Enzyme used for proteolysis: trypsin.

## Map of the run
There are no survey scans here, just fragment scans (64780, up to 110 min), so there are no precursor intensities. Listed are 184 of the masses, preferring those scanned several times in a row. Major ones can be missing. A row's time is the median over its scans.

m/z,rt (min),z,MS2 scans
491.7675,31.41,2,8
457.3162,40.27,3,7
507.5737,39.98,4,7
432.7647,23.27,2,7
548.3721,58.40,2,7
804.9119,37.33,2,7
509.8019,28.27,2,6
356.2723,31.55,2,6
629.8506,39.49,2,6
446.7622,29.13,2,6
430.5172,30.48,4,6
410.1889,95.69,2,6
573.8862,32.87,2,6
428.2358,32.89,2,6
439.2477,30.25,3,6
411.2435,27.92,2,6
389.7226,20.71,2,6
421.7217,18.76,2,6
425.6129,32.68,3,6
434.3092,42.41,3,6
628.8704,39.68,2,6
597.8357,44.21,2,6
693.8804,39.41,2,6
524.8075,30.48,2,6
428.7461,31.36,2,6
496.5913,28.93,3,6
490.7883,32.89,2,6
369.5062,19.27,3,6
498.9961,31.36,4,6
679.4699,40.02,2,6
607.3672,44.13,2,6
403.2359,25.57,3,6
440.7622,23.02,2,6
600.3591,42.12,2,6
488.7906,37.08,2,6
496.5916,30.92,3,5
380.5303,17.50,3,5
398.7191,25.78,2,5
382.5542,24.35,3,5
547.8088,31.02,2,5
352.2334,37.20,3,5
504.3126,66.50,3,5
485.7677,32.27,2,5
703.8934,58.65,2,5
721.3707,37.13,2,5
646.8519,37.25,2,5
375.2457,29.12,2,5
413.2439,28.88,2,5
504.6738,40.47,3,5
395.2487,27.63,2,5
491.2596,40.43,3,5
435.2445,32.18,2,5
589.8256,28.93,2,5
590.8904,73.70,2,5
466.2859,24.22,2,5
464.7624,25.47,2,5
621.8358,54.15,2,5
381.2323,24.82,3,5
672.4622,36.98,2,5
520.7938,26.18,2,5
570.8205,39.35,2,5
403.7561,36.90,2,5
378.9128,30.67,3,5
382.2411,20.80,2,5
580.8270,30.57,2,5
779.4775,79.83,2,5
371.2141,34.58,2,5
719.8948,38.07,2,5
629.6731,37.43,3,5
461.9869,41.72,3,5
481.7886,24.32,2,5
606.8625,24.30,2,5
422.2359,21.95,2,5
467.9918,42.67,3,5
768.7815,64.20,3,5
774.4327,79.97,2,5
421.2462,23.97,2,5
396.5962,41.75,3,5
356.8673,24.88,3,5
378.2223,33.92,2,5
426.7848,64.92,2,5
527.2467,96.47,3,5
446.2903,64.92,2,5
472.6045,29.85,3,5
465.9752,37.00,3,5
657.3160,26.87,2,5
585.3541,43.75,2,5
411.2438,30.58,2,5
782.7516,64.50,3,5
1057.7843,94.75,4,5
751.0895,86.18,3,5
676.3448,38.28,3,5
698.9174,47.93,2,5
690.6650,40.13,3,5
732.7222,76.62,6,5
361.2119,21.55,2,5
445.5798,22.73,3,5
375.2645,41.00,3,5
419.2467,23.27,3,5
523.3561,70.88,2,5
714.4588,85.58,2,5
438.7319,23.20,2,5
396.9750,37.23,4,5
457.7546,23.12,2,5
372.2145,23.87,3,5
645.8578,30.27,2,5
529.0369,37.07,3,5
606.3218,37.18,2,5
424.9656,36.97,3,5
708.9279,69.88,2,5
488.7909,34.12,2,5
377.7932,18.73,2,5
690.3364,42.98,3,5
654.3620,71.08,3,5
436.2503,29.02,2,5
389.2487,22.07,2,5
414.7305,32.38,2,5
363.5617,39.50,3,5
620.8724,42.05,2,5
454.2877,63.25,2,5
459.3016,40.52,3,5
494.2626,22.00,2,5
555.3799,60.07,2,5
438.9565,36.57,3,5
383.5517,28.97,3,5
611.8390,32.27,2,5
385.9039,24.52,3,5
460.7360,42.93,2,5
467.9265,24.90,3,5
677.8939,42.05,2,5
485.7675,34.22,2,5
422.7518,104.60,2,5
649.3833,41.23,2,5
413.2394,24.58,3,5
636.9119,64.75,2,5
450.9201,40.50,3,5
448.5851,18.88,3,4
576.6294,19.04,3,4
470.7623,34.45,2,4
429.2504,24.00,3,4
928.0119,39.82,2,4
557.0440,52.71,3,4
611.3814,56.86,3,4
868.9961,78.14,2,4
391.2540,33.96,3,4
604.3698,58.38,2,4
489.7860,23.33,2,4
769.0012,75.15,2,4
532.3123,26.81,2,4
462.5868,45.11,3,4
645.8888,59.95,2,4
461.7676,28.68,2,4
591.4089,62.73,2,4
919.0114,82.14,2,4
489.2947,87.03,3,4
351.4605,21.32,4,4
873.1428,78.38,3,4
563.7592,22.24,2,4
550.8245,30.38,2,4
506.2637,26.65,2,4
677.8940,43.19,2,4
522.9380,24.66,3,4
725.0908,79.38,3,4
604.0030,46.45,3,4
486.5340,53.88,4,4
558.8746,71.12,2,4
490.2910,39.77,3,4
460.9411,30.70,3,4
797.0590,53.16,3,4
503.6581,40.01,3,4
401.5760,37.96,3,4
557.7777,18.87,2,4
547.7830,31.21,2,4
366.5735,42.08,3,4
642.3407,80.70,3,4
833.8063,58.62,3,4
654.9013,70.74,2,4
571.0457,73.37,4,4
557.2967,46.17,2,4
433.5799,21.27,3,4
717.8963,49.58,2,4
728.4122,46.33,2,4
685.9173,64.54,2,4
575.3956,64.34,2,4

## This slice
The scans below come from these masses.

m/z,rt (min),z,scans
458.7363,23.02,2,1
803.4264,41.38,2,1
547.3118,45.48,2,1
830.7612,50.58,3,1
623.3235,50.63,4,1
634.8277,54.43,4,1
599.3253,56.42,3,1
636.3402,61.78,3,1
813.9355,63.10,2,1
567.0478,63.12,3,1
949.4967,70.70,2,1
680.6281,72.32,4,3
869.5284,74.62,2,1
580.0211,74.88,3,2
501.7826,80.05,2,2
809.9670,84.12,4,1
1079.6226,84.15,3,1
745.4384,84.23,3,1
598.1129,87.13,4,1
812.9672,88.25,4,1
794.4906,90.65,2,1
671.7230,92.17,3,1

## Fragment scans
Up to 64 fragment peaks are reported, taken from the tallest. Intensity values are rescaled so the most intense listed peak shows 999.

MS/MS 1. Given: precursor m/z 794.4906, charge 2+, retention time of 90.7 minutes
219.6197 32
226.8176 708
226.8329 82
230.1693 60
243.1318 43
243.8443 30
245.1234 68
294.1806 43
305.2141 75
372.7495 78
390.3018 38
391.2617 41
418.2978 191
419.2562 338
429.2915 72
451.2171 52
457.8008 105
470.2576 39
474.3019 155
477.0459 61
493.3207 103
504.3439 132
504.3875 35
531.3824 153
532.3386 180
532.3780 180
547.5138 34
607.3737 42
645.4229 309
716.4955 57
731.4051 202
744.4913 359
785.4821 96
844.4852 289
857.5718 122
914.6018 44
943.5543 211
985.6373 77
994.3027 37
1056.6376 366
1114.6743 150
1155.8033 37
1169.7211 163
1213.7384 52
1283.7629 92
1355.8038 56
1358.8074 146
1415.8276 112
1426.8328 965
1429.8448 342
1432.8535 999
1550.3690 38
Fragment matches: 245.1234 (y2-17); 305.2141 (cleaved tag); 391.2617 (a1); 419.2562 (b1); 474.3019 (y4); 504.3439 (a2); 532.3386 (b2); 645.4229 (b3); 716.4955 (a4); 731.4051 (y7); 744.4913 (b4); 785.4821 (parent-18^2); 844.4852 (y8); 857.5718 (b5); 914.6018 (b6); 943.5543 (y9); 985.6373 (b7); 1056.6376 (y10); 1114.6743 (b8); 1169.7211 (y11); 1213.7384 (b9)
Likeliest peptide: [+304.2071]-NILVIGAEVLSR (very high)

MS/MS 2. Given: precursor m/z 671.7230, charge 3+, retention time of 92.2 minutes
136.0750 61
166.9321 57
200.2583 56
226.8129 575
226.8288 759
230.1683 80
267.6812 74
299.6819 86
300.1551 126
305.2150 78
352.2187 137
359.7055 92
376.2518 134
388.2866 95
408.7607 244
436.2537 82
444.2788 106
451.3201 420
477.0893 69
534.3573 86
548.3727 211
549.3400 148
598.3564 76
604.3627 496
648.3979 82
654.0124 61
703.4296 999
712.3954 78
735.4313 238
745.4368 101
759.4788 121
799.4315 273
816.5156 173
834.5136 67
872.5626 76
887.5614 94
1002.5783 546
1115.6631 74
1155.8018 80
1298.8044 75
Fragment matches: 267.6812 (y2-64^2); 299.6819 (y2^2); 300.1551 (int(LAD)); 305.2150 (cleaved tag); 376.2518 (b1); 451.3201 (y1); 534.3573 (y2-64); 598.3564 (y2); 604.3627 (b3); 648.3979 (y3-64); 703.4296 (b4); 712.3954 (y3); 735.4313 (y4-64); 799.4315 (y4); 816.5156 (b5); 1002.5783 (b7); 1115.6631 (b8)
Likeliest peptide: [+304.2071]-ALDVLADLVSNM[+15.9949]K[+304.2071] (very high)

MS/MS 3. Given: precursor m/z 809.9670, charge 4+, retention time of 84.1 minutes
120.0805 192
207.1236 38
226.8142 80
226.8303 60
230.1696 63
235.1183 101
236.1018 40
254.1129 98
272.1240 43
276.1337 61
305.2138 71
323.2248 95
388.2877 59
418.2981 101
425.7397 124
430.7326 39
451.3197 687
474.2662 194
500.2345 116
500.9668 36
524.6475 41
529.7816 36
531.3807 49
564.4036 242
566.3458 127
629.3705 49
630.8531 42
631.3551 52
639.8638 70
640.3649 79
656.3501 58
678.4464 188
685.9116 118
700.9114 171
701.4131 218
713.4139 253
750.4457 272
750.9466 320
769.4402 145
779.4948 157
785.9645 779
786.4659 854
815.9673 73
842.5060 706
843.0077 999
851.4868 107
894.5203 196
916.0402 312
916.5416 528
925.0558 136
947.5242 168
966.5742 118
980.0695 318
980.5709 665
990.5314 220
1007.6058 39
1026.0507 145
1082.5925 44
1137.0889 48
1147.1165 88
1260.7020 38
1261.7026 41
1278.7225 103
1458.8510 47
Fragment matches: 120.0805 (F immonium); 254.1129 (int(PSS-18)); 272.1240 (int(PSS)); 276.1337 (int(FQ)); 305.2138 (cleaved tag); 418.2981 (b1); 451.3197 (y1); 500.2345 (int(PSSLD)); 531.3807 (b2); 564.4036 (y2); 630.8531 (y9-18^2); 631.3551 (y9-17^2); 639.8638 (y9^2); 640.3649 (y9^2 isotope); 678.4464 (y3); 700.9114 (b11^2); 701.4131 (b11^2 isotope); 750.4457 (b12^2); 750.9466 (b12^2 isotope); 779.4948 (y4); 785.9645 (b13^2); 786.4659 (b13^2 isotope); 842.5060 (b14^2); 843.0077 (b14^2 isotope); 894.5203 (y5); 916.0402 (b15^2); 916.5416 (b15^2 isotope); 980.0695 (b16^2); 980.5709 (b16^2 isotope); 1007.6058 (y6); 1260.7020 (y9-18); 1261.7026 (y9-17); 1278.7225 (y9)
Likeliest peptide: [+304.2071]-LISASARPQTAVALFQPSSLDTNLK[+304.2071] (very high)

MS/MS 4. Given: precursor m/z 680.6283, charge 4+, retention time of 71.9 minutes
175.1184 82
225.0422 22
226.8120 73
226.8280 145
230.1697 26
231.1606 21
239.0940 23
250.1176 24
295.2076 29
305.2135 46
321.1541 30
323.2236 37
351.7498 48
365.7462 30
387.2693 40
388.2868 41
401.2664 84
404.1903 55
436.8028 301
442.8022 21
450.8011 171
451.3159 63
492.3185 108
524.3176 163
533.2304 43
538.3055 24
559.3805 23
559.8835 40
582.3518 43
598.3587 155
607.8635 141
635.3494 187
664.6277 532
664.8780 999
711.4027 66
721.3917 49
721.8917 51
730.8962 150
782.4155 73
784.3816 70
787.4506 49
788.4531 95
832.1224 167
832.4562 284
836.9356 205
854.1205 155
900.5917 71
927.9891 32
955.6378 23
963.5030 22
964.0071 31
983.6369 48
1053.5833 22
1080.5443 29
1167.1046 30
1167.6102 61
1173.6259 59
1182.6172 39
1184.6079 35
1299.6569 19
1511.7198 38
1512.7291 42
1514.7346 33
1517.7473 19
Fragment matches: 175.1184 (y1); 231.1606 (b1^2); 305.2135 (cleaved tag); 365.7462 (b4^2); 401.2664 (b5^2); 450.8011 (b6^2); 524.3176 (b7^2); 607.8635 (y7^2); 635.3494 (y5); 664.6277 (parent-64^4); 664.8780 (parent-64^4 isotope); 721.8917 (y9-18^2); 730.8962 (y9^2); 782.4155 (y6); 836.9356 (y11^2); 900.5917 (b6)
Likeliest peptide: [+304.2071]-RGVLAVM[+15.9949]PDMDK[+304.2071]FPYTVR (very high)

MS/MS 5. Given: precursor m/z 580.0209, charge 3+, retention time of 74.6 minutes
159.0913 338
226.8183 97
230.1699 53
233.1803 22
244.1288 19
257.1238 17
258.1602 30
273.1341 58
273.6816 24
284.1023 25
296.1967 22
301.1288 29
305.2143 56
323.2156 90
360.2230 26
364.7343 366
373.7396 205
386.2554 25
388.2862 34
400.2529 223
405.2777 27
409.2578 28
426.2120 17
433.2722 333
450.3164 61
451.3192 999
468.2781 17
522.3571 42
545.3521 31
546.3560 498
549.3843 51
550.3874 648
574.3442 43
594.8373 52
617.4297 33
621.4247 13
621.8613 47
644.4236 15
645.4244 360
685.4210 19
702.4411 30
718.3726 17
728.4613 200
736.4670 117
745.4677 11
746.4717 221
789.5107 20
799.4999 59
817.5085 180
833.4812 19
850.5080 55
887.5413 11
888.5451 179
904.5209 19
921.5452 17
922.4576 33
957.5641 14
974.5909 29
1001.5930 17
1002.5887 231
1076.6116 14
Fragment matches: 159.0913 (W immonium); 244.1288 (int(TAA)); 257.1238 (int(AAN)); 273.1341 (int(NW-28)); 301.1288 (int(NW)); 305.2143 (cleaved tag); 360.2230 (y3-17^2); 405.2777 (a1); 433.2722 (b1); 451.3192 (y1); 546.3560 (b2); 550.3874 (y2); 574.3442 (parent-17^3); 617.4297 (a3); 645.4244 (b3); 728.4613 (b4-18); 736.4670 (y3); 746.4717 (b4); 789.5107 (a5); 799.4999 (b5-18); 817.5085 (b5); 833.4812 (y4-17); 850.5080 (y4); 888.5451 (b6); 904.5209 (y5-17); 921.5452 (y5); 974.5909 (a7); 1002.5887 (b7); 1076.6116 (y7-17)
Likeliest peptide: [+304.2071]-QLVTAANWVK[+304.2071] (very high)

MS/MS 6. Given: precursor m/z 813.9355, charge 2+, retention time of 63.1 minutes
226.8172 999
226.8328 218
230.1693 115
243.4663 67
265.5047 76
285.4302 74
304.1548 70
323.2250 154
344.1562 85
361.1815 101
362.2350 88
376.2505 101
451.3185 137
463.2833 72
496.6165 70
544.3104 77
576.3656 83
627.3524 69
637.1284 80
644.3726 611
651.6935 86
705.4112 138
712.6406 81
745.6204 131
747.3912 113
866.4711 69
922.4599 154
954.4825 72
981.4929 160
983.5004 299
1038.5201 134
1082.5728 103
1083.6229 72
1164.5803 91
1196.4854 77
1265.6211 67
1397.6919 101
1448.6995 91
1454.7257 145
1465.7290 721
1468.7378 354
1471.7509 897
Fragment matches: 344.1562 (y3-17); 361.1815 (y3); 362.2350 (b1); 463.2833 (b2); 576.3656 (b3); 627.3524 (y6-17); 644.3726 (y6); 705.4112 (b4); 922.4599 (y8); 983.5004 (b6); 1082.5728 (b7); 1164.5803 (y10); 1265.6211 (y11)
Likeliest peptide: [+304.2071]-GTIEYN[+0.9840]VALGER (very high)

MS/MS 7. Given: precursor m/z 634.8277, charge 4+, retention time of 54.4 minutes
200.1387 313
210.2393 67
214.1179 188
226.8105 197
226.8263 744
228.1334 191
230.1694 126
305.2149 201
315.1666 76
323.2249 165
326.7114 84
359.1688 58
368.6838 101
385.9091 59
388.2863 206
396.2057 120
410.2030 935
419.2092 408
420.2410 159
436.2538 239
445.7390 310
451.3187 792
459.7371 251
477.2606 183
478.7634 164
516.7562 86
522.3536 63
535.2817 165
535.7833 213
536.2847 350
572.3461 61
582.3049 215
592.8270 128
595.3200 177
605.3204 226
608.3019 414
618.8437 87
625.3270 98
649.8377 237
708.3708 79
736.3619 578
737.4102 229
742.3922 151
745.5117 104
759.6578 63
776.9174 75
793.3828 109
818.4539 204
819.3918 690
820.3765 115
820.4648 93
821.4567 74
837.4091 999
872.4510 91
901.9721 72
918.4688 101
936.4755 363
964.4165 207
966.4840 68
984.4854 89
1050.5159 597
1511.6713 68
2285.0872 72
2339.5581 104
Fragment matches: 305.2149 (cleaved tag); 420.2410 (b1); 477.2606 (b2); 595.3200 (y5); 605.3204 (b3); 737.4102 (y10^2); 742.3922 (y6); 901.9721 (y13^2); 964.4165 (b6); 966.4840 (y14^2); 984.4854 (y8); 1050.5159 (y16-17^2)
Likeliest peptide: [+304.2071]-N[+0.9840]GQEDDVGK[+304.2071]NQFGVTYR (very high)

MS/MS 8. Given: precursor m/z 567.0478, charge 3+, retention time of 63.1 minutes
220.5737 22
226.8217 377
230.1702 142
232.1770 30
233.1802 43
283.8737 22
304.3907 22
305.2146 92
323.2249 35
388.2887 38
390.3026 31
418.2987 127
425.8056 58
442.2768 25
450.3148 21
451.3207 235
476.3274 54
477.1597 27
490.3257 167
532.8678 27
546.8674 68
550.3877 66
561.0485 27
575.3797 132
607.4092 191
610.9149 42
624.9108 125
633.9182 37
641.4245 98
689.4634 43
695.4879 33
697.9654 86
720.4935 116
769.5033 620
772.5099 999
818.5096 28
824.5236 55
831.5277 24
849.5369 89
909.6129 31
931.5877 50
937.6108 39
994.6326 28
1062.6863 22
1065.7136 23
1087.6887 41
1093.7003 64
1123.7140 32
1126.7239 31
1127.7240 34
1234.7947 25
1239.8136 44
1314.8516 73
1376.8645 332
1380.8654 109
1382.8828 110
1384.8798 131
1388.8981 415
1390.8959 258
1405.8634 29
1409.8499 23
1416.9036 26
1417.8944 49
Fragment matches: 305.2146 (cleaved tag); 390.3026 (a1); 418.2987 (b1); 425.8056 (b2^2); 451.3207 (y1); 490.3257 (b3^2); 546.8674 (b4^2); 550.3877 (y2); 561.0485 (parent-18^3); 575.3797 (b5^2); 607.4092 (y3); 624.9108 (b6^2); 641.4245 (y6^2); 720.4935 (y4); 831.5277 (y5-18); 849.5369 (y5)
Likeliest peptide: [+304.2071]-LK[+304.2071]ELGVK[+304.2071] (very high)

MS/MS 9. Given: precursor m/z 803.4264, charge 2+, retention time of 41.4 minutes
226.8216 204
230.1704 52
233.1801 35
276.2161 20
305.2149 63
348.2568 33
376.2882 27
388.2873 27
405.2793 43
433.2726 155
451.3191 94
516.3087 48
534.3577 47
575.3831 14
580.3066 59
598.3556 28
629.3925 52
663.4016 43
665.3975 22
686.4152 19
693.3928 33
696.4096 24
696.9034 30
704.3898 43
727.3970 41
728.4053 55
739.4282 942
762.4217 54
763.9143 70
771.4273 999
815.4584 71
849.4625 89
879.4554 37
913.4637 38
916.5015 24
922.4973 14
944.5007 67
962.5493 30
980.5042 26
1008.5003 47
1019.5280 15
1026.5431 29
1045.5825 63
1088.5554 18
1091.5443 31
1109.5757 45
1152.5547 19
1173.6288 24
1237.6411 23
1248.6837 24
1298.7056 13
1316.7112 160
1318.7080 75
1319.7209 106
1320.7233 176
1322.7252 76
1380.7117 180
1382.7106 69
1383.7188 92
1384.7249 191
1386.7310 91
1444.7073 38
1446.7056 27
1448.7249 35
Fragment matches: 305.2149 (cleaved tag); 405.2793 (a1); 433.2726 (b1); 451.3191 (y1); 516.3087 (b2-64); 534.3577 (y2-64); 580.3066 (b2); 598.3556 (y2); 629.3925 (b3-64); 663.4016 (y3-64); 665.3975 (a3); 686.4152 (b4-64); 693.3928 (b3); 727.3970 (y3); 771.4273 (parent-64^2); 815.4584 (b5-64); 849.4625 (y5-64); 879.4554 (b5); 913.4637 (y5); 944.5007 (b6-64); 962.5493 (y6-64); 980.5042 (a6); 1008.5003 (b6); 1026.5431 (y6); 1109.5757 (y7-64)
Likeliest peptide: [+304.2071]-QM[+15.9949]LGEEM[+15.9949]K[+304.2071] (high)

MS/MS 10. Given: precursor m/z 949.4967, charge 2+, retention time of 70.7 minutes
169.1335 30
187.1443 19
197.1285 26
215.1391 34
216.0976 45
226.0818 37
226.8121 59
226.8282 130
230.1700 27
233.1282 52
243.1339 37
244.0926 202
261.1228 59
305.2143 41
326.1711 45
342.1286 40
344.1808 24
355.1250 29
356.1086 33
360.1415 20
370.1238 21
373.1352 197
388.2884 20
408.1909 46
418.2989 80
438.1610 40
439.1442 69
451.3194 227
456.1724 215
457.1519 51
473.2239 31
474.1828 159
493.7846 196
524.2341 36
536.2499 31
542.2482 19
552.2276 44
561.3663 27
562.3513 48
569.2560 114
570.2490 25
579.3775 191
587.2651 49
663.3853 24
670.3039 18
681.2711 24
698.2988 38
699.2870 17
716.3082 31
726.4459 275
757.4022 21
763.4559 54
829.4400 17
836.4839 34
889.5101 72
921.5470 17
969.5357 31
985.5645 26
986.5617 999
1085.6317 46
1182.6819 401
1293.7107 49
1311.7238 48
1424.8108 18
Fragment matches: 169.1335 (int(PV-28)); 187.1443 (int(TL-28)); 197.1285 (int(PV)); 215.1391 (int(TL)); 216.0976 (a2); 226.0818 (b2-18); 233.1282 (int(PY-28)); 243.1339 (int(LE)); 244.0926 (b2); 261.1228 (int(PY)); 305.2143 (cleaved tag); 326.1711 (int(EPV)); 342.1286 (int(EET-18)); 344.1808 (int(ETL)); 355.1250 (b3-18); 356.1086 (b3-17); 360.1415 (int(EET)); 373.1352 (b3); 408.1909 (int(PYF)); 451.3194 (y1); 456.1724 (b4-18); 457.1519 (b4-17); 473.2239 (int(EETL)); 474.1828 (b4); 536.2499 (int(PYFQ)); 561.3663 (y2-18); 562.3513 (y2-17); 569.2560 (b5-18); 579.3775 (y2); 587.2651 (b5); 698.2988 (b6-18); 699.2870 (b6-17); 716.3082 (b6); 726.4459 (y3); 889.5101 (y4); 969.5357 (y5-17); 986.5617 (y5); 1085.6317 (y6); 1182.6819 (y7); 1293.7107 (y8-18); 1311.7238 (y8); 1424.8108 (y9)
Likeliest peptide: NEETLEPVPYFQK[+304.2071] (very high)

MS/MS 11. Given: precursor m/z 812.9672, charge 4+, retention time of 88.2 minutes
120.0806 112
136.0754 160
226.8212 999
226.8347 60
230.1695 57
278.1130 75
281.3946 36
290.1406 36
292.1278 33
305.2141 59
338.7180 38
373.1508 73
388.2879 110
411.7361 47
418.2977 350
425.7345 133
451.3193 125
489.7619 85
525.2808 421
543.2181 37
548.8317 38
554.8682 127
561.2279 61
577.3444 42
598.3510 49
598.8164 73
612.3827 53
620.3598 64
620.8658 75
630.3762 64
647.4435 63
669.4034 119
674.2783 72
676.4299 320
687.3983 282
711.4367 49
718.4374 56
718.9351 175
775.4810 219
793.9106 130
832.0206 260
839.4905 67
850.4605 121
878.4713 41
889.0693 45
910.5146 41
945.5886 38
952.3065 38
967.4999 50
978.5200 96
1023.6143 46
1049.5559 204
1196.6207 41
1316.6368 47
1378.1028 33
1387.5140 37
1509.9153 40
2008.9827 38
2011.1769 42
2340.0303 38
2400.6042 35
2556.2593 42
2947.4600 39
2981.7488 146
Fragment matches: 120.0806 (F immonium); 136.0754 (Y immonium); 278.1130 (int(YN)); 292.1278 (int(YQ)); 305.2141 (cleaved tag); 338.7180 (y3^2); 418.2977 (b1); 451.3193 (y1); 554.8682 (y4^2); 561.2279 (int(PDGYQ)); 612.3827 (y5^2); 630.3762 (b3); 669.4034 (y6^2); 676.4299 (y3); 687.3983 (b4); 718.9351 (y7^2); 775.4810 (y8^2); 832.0206 (y9^2); 850.4605 (b5); 945.5886 (y11^2); 978.5200 (b6); 1049.5559 (b7); 1196.6207 (b8)
Likeliest peptide: [+304.2071]-IPDGYQAFYNIILVNDK[+304.2071]PQK[+304.2071] (very high)

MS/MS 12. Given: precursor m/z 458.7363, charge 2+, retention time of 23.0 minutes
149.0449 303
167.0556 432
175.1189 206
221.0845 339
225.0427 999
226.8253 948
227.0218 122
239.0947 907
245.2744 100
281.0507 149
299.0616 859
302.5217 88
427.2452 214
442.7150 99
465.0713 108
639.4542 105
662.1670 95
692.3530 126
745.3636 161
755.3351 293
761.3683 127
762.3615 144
Fragment matches: no assignments
Likeliest peptide: none found

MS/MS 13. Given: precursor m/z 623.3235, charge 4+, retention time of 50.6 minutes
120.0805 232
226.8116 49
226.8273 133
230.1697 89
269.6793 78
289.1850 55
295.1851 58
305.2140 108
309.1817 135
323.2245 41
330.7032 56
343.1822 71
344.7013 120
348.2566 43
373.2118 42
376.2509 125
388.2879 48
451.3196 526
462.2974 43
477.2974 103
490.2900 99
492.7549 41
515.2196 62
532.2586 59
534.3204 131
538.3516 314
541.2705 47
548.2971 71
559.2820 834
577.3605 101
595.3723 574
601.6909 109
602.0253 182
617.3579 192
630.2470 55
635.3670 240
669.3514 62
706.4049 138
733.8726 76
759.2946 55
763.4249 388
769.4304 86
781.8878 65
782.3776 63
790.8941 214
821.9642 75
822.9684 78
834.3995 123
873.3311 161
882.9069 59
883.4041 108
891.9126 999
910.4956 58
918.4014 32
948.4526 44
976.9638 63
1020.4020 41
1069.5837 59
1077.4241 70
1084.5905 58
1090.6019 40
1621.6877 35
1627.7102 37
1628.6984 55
Fragment matches: 120.0805 (F immonium); 269.6793 (y2^2); 289.1850 (y3-18^2); 305.2140 (cleaved tag); 348.2566 (a1); 376.2509 (b1); 451.3196 (y1); 477.2974 (b2); 515.2196 (int(NEDR)); 534.3204 (b3); 538.3516 (y2); 577.3605 (y3-18); 595.3723 (y3); 617.3579 (b4-18); 635.3670 (b4); 669.3514 (y10^2); 706.4049 (b5); 733.8726 (y11^2); 763.4249 (b6); 781.8878 (y12-18^2); 782.3776 (y12-17^2); 790.8941 (y12^2); 834.3995 (b14^2); 882.9069 (b15-18^2); 883.4041 (b15-17^2); 891.9126 (b15^2); 910.4956 (b7); 948.4526 (b16^2); 976.9638 (b17^2)
Likeliest peptide: [+304.2071]-ATGTAGFNEDRAGDDLGSK[+304.2071] (very high)

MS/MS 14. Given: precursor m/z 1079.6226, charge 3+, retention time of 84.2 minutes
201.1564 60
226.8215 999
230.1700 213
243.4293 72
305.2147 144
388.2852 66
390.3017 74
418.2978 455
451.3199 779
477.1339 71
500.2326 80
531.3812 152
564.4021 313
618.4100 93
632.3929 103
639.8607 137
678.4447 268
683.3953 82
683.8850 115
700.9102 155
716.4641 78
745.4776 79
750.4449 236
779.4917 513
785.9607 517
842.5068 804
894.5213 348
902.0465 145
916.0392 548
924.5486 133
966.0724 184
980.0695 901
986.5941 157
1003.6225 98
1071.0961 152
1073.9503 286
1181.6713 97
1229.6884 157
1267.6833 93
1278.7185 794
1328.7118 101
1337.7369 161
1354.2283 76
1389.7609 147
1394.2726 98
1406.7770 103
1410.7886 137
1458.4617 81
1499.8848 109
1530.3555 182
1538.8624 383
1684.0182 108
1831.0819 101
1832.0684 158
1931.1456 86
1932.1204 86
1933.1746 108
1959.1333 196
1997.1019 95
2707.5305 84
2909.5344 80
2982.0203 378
Same neutral mass as scan 3, at another charge and at about the same time. Recurring here: scan 3's b16^2, y1, y2, y3, y4, y5, y9 and y9^2.
Fragment matches: 305.2147 (cleaved tag); 390.3017 (a1); 418.2978 (b1); 451.3199 (y1); 500.2326 (int(PSSLD)); 531.3812 (b2); 564.4021 (y2); 618.4100 (b3); 639.8607 (y9^2); 678.4447 (y3); 700.9102 (b11^2); 750.4449 (b12^2); 779.4917 (y4); 785.9607 (b13^2); 842.5068 (b14^2); 894.5213 (y5); 916.0392 (b15^2); 980.0695 (b16^2); 986.5941 (b7-17); 1003.6225 (b7); 1073.9503 (parent-17^3); 1181.6713 (y8); 1229.6884 (b21^2); 1278.7185 (y9); 1328.7118 (b23-17^2); 1389.7609 (y10-17); 1406.7770 (y10); 1499.8848 (b12); 1684.0182 (b14); 1831.0819 (b15); 1931.1456 (a16); 1959.1333 (b16)
Likeliest peptide: [+304.2071]-LISASARPQTAVALFQPSSLDTNLK[+304.2071] (very high)

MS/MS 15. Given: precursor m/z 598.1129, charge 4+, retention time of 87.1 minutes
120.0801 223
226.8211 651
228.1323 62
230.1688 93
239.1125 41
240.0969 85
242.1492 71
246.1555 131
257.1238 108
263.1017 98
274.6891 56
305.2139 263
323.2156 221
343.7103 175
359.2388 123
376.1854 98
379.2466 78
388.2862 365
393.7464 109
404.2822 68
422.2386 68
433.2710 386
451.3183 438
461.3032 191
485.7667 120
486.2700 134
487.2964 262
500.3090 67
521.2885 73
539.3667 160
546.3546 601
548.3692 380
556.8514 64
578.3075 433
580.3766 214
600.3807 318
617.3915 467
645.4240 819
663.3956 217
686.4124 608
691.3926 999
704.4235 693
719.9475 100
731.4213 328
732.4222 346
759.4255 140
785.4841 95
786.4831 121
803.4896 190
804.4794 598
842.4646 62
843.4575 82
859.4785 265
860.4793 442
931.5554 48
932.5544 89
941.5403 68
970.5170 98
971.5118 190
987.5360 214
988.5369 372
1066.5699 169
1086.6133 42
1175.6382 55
Fragment matches: 120.0801 (F immonium); 274.6891 (y2^2); 305.2139 (cleaved tag); 323.2156 (y3^2); 376.1854 (int(LFD)); 451.3183 (y1); 521.2885 (b2); 539.3667 (y4^2); 548.3692 (y2); 578.3075 (b3); 645.4240 (y3); 663.3956 (a4); 691.3926 (b4); 719.9475 (y7^2); 804.4794 (b5); 1066.5699 (b7)
Likeliest peptide: [+304.2071]-TDGILFDVFK[+304.2071]PPK[+304.2071] (very high)
Probable second peptide in the scan: [+304.2071]-GALASVQQMIQLAR [z=3] - 246.1555 (y2); 359.2388 (y3); 433.2710 (b2); 487.2964 (y4); 546.3546 (b3); 600.3807 (y5); 617.3915 (b4); 704.4235 (b5); 731.4213 (y6); 803.4896 (b6); 859.4785 (y7); 931.5554 (b7); 987.5360 (y8); 1086.6133 (y9)

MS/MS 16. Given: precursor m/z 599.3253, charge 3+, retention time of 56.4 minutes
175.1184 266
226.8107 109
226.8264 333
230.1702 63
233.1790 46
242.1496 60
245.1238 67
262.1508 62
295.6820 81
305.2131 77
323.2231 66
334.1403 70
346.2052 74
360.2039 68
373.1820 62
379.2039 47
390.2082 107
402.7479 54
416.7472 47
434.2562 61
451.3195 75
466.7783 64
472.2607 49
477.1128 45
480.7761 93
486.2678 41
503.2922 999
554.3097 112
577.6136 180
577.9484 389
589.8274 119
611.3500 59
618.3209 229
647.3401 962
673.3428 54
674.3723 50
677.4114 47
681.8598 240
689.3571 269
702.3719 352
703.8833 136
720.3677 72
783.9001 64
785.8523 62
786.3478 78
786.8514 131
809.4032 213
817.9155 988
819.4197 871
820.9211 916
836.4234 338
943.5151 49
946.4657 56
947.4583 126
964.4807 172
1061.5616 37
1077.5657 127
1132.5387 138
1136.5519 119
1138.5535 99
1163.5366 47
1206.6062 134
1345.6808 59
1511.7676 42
Fragment matches: 175.1184 (y1); 242.1496 (int(LQ)); 245.1238 (y2-17); 262.1508 (y2); 295.6820 (b2^2); 305.2131 (cleaved tag); 334.1403 (int(FAD)); 360.2039 (b3^2); 373.1820 (y3-17); 390.2082 (y3); 416.7472 (b4^2); 434.2562 (b1); 472.2607 (b5-17^2); 480.7761 (b5^2); 486.2678 (y4-17); 503.2922 (y4); 554.3097 (b6^2); 589.8274 (b7^2); 618.3209 (y5); 647.3401 (b8^2); 673.3428 (y11-17^2); 681.8598 (y11^2); 689.3571 (y6); 702.3719 (b3-17); 703.8833 (b9^2); 836.4234 (y7); 943.5151 (b5-17); 946.4657 (y8-18); 947.4583 (y8-17); 964.4807 (y8); 1077.5657 (y9); 1206.6062 (y10); 1345.6808 (y11-17)
Likeliest peptide: [+304.2071]-ERELQFADLQSR (very high)

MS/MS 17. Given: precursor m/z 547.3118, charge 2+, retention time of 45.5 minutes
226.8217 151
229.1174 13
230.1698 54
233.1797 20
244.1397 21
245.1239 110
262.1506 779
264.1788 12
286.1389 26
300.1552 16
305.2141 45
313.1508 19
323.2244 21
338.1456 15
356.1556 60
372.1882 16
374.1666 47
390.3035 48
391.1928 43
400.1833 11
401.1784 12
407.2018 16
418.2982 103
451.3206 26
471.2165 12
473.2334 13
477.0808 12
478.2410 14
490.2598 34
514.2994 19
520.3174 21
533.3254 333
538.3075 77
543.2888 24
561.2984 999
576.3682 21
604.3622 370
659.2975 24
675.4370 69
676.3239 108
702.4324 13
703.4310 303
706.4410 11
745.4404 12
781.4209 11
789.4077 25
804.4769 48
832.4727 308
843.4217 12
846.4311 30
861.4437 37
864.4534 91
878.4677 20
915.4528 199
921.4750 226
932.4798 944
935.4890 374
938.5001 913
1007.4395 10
Fragment matches: 229.1174 (int(VE)); 244.1397 (y2-18); 245.1239 (y2-17); 262.1506 (y2); 286.1389 (int(DAV)); 300.1552 (int(AVE)); 305.2141 (cleaved tag); 374.1666 (y3-17); 390.3035 (a1); 391.1928 (y3); 418.2982 (b1); 473.2334 (y4-17); 490.2598 (y4); 533.3254 (b2); 538.3075 (parent-18^2); 543.2888 (y5-18); 561.2984 (y5); 576.3682 (a3); 604.3622 (b3); 659.2975 (y6-17); 675.4370 (a4); 676.3239 (y6); 703.4310 (b4); 804.4769 (a5); 832.4727 (b5)
Likeliest peptide: [+304.2071]-LDAVESR (moderate)

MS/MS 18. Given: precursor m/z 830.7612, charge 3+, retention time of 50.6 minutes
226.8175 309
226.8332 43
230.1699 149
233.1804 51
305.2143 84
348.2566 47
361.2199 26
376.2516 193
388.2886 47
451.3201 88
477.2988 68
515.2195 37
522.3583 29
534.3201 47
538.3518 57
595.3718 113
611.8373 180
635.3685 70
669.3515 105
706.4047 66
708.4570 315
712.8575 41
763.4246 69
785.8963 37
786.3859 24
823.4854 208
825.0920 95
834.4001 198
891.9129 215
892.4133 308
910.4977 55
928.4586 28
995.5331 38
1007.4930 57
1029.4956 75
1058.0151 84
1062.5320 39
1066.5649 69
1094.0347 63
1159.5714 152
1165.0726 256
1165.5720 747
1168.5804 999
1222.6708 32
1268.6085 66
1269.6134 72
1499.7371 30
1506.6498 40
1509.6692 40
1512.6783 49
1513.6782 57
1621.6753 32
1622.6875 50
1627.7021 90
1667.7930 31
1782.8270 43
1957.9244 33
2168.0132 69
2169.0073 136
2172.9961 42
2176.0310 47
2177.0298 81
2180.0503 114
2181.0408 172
Same neutral mass as scan 13, in a different charge state and at about the same time. Recurring here: scan 13's b6, b7, b14^2, b15^2, y1, y2, y3 and y10^2.
Fragment matches: 305.2143 (cleaved tag); 348.2566 (a1); 376.2516 (b1); 451.3201 (y1); 477.2988 (b2); 515.2195 (int(NEDR)); 534.3201 (b3); 538.3518 (y2); 595.3718 (y3); 611.8373 (y9^2); 635.3685 (b4); 669.3515 (y10^2); 706.4047 (b5); 708.4570 (y4); 712.8575 (b11^2); 763.4246 (b6); 823.4854 (y5); 825.0920 (parent-17^3); 834.4001 (b14^2); 891.9129 (b15^2); 892.4133 (b15^2 isotope); 910.4977 (b7); 928.4586 (y15^2); 995.5331 (y7); 1007.4930 (y17^2); 1058.0151 (y18^2); 1066.5649 (y8); 1222.6708 (y9); 1268.6085 (b10); 1269.6134 (b10 isotope); 1667.7930 (b14); 1782.8270 (b15)
Likeliest peptide: [+304.2071]-ATGTAGFNEDRAGDDLGSK[+304.2071] (very high)

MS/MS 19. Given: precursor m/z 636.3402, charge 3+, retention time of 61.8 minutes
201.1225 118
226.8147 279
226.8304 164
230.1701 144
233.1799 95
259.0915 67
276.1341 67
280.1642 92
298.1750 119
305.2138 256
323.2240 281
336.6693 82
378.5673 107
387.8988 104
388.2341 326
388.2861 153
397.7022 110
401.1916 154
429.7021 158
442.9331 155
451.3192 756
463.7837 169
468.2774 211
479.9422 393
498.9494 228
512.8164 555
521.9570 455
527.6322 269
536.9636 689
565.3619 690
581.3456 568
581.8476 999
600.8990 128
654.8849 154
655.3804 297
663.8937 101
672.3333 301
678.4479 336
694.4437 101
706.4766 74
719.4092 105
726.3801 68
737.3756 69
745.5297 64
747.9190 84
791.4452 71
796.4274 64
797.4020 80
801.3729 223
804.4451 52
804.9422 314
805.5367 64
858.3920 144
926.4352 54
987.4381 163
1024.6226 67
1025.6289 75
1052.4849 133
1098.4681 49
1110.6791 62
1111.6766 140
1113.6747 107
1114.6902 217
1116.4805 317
Fragment matches: 305.2138 (cleaved tag); 451.3192 (y1); 468.2774 (b1); 565.3619 (y2); 672.3333 (b3); 678.4479 (y3); 737.3756 (b4-64); 801.3729 (b4); 858.3920 (b5); 987.4381 (b6); 1052.4849 (b7-64); 1098.4681 (b7-18); 1116.4805 (b7)
Likeliest peptide: [+304.2071]-YGM[+15.9949]EGEEILNK[+304.2071] (very high)

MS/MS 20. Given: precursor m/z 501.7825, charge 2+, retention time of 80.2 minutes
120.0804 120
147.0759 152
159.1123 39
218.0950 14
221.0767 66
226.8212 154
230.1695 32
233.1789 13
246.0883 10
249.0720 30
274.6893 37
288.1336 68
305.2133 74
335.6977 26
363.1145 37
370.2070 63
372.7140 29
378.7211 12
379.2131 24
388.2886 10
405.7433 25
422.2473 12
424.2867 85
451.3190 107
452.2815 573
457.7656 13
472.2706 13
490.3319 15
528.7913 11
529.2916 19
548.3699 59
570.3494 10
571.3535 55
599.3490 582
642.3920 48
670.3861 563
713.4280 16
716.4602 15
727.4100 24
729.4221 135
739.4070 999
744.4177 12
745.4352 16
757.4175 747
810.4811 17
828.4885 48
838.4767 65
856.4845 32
Fragment matches: 120.0804 (F immonium); 147.0759 (y2); 305.2133 (cleaved tag); 424.2867 (a1); 452.2815 (b1); 571.3535 (a2); 599.3490 (b2); 642.3920 (a3); 670.3861 (b3); 729.4221 (a4); 739.4070 (b4-18); 757.4175 (b4); 828.4885 (a5); 838.4767 (b5-18); 856.4845 (b5)
Likeliest peptide: [+304.2071]-FFASVAG (high)

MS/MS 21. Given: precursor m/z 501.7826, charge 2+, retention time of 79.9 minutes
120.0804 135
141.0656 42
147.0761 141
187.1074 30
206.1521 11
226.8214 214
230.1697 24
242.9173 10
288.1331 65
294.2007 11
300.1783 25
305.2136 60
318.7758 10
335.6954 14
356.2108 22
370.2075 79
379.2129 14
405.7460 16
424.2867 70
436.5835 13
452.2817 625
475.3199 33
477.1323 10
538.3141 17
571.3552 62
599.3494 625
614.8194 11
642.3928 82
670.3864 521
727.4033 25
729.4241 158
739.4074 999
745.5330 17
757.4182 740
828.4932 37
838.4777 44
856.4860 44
The same precursor as scan 20 and at about the same time. The peaks in common include scan 20's b1, b2, b3, b4, b5 and y2.
Fragment matches: 120.0804 (F immonium); 147.0761 (y2); 187.1074 (int(SV)); 305.2136 (cleaved tag); 424.2867 (a1); 452.2817 (b1); 571.3552 (a2); 599.3494 (b2); 642.3928 (a3); 670.3864 (b3); 729.4241 (a4); 739.4074 (b4-18); 757.4182 (b4); 828.4932 (a5); 838.4777 (b5-18); 856.4860 (b5)
Likeliest peptide: [+304.2071]-FFASVAG (high)

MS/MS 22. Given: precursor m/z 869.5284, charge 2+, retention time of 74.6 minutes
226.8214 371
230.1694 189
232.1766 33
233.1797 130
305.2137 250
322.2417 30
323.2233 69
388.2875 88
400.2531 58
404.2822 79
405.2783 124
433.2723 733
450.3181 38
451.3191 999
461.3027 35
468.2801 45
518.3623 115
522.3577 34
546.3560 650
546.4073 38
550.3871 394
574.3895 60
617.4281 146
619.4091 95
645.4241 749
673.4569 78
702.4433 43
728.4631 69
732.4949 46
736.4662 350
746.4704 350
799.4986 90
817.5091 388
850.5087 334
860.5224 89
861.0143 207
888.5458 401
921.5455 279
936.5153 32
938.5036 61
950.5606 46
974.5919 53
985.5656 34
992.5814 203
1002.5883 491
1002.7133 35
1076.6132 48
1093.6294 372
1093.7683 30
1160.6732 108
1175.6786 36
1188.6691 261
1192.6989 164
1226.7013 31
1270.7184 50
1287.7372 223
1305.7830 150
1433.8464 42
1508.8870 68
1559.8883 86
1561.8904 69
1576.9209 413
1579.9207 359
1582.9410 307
The same neutral mass as scan 5, at another charge and at about the same time. Shared peaks include scan 5's b5, b6, b7, y1, y2, y3, y4 and y5.
Fragment matches: 305.2137 (cleaved tag); 405.2783 (a1); 433.2723 (b1); 451.3191 (y1); 518.3623 (a2); 546.3560 (b2); 550.3871 (y2); 617.4281 (a3); 645.4241 (b3); 728.4631 (b4-18); 736.4662 (y3); 746.4704 (b4); 799.4986 (b5-18); 817.5091 (b5); 850.5087 (y4); 860.5224 (parent-18^2); 861.0143 (parent-17^2); 888.5458 (b6); 921.5455 (y5); 974.5919 (a7); 985.5656 (b7-17); 992.5814 (y6); 1002.5883 (b7); 1076.6132 (y7-17); 1093.6294 (y7); 1160.6732 (a8); 1175.6786 (y8-17); 1188.6691 (b8); 1192.6989 (y8); 1270.7184 (b9-17); 1287.7372 (b9); 1305.7830 (y9)
Likeliest peptide: [+304.2071]-QLVTAANWVK[+304.2071] (very high)

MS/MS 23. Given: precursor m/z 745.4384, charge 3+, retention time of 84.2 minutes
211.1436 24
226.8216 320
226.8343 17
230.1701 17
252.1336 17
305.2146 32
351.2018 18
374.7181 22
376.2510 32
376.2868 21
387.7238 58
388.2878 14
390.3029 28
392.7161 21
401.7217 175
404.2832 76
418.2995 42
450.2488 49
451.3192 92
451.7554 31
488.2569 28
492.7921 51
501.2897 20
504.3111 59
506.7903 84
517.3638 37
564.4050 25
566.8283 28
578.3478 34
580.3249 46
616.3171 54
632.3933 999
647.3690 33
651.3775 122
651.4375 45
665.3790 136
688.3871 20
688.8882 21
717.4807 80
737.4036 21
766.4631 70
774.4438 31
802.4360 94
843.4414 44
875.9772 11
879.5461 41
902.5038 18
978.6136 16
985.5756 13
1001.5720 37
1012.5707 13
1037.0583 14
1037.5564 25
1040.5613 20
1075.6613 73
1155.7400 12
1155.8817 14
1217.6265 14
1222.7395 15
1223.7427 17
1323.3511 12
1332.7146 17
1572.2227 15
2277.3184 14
Fragment matches: 305.2146 (cleaved tag); 376.2510 (b1); 392.7161 (b5-18^2); 401.7217 (b5^2); 450.2488 (b6^2); 451.3192 (y1); 506.7903 (b7^2); 564.4050 (y2); 578.3478 (b3); 580.3249 (b8^2); 647.3690 (b4-18); 651.4375 (y3); 665.3790 (b4); 766.4631 (y4); 774.4438 (a5); 802.4360 (b5); 879.5461 (y5); 978.6136 (y6); 1012.5707 (b7); 1075.6613 (y7); 1222.7395 (y8); 1223.7427 (y8 isotope)
Likeliest peptide: [+304.2071]-ATTSHPLFPVLN[+0.9840]SLK[+304.2071] (very high)

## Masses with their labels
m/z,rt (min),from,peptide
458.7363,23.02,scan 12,unassigned
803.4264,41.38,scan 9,[+304.2071]-QM[+15.9949]LGEEM[+15.9949]K[+304.2071]
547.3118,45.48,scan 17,[+304.2071]-LDAVESR (uncertain)
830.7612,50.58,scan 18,[+304.2071]-ATGTAGFNEDRAGDDLGSK[+304.2071]
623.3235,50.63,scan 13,[+304.2071]-ATGTAGFNEDRAGDDLGSK[+304.2071]
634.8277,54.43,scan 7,[+304.2071]-N[+0.9840]GQEDDVGK[+304.2071]NQFGVTYR
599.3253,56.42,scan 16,[+304.2071]-ERELQFADLQSR
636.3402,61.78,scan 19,[+304.2071]-YGM[+15.9949]EGEEILNK[+304.2071]
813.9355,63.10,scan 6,[+304.2071]-GTIEYN[+0.9840]VALGER
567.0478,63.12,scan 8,[+304.2071]-LK[+304.2071]ELGVK[+304.2071]
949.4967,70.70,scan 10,NEETLEPVPYFQK[+304.2071]
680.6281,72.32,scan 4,[+304.2071]-RGVLAVM[+15.9949]PDMDK[+304.2071]FPYTVR
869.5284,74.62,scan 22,[+304.2071]-QLVTAANWVK[+304.2071]
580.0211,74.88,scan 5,[+304.2071]-QLVTAANWVK[+304.2071]
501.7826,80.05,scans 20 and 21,[+304.2071]-FFASVAG
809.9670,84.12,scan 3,[+304.2071]-LISASARPQTAVALFQPSSLDTNLK[+304.2071]
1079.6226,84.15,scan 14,[+304.2071]-LISASARPQTAVALFQPSSLDTNLK[+304.2071]
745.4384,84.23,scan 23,[+304.2071]-ATTSHPLFPVLN[+0.9840]SLK[+304.2071]
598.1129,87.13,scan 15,[+304.2071]-TDGILFDVFK[+304.2071]PPK[+304.2071]
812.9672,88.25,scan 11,[+304.2071]-IPDGYQAFYNIILVNDK[+304.2071]PQK[+304.2071]
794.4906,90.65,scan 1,[+304.2071]-NILVIGAEVLSR
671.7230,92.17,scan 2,[+304.2071]-ALDVLADLVSNM[+15.9949]K[+304.2071]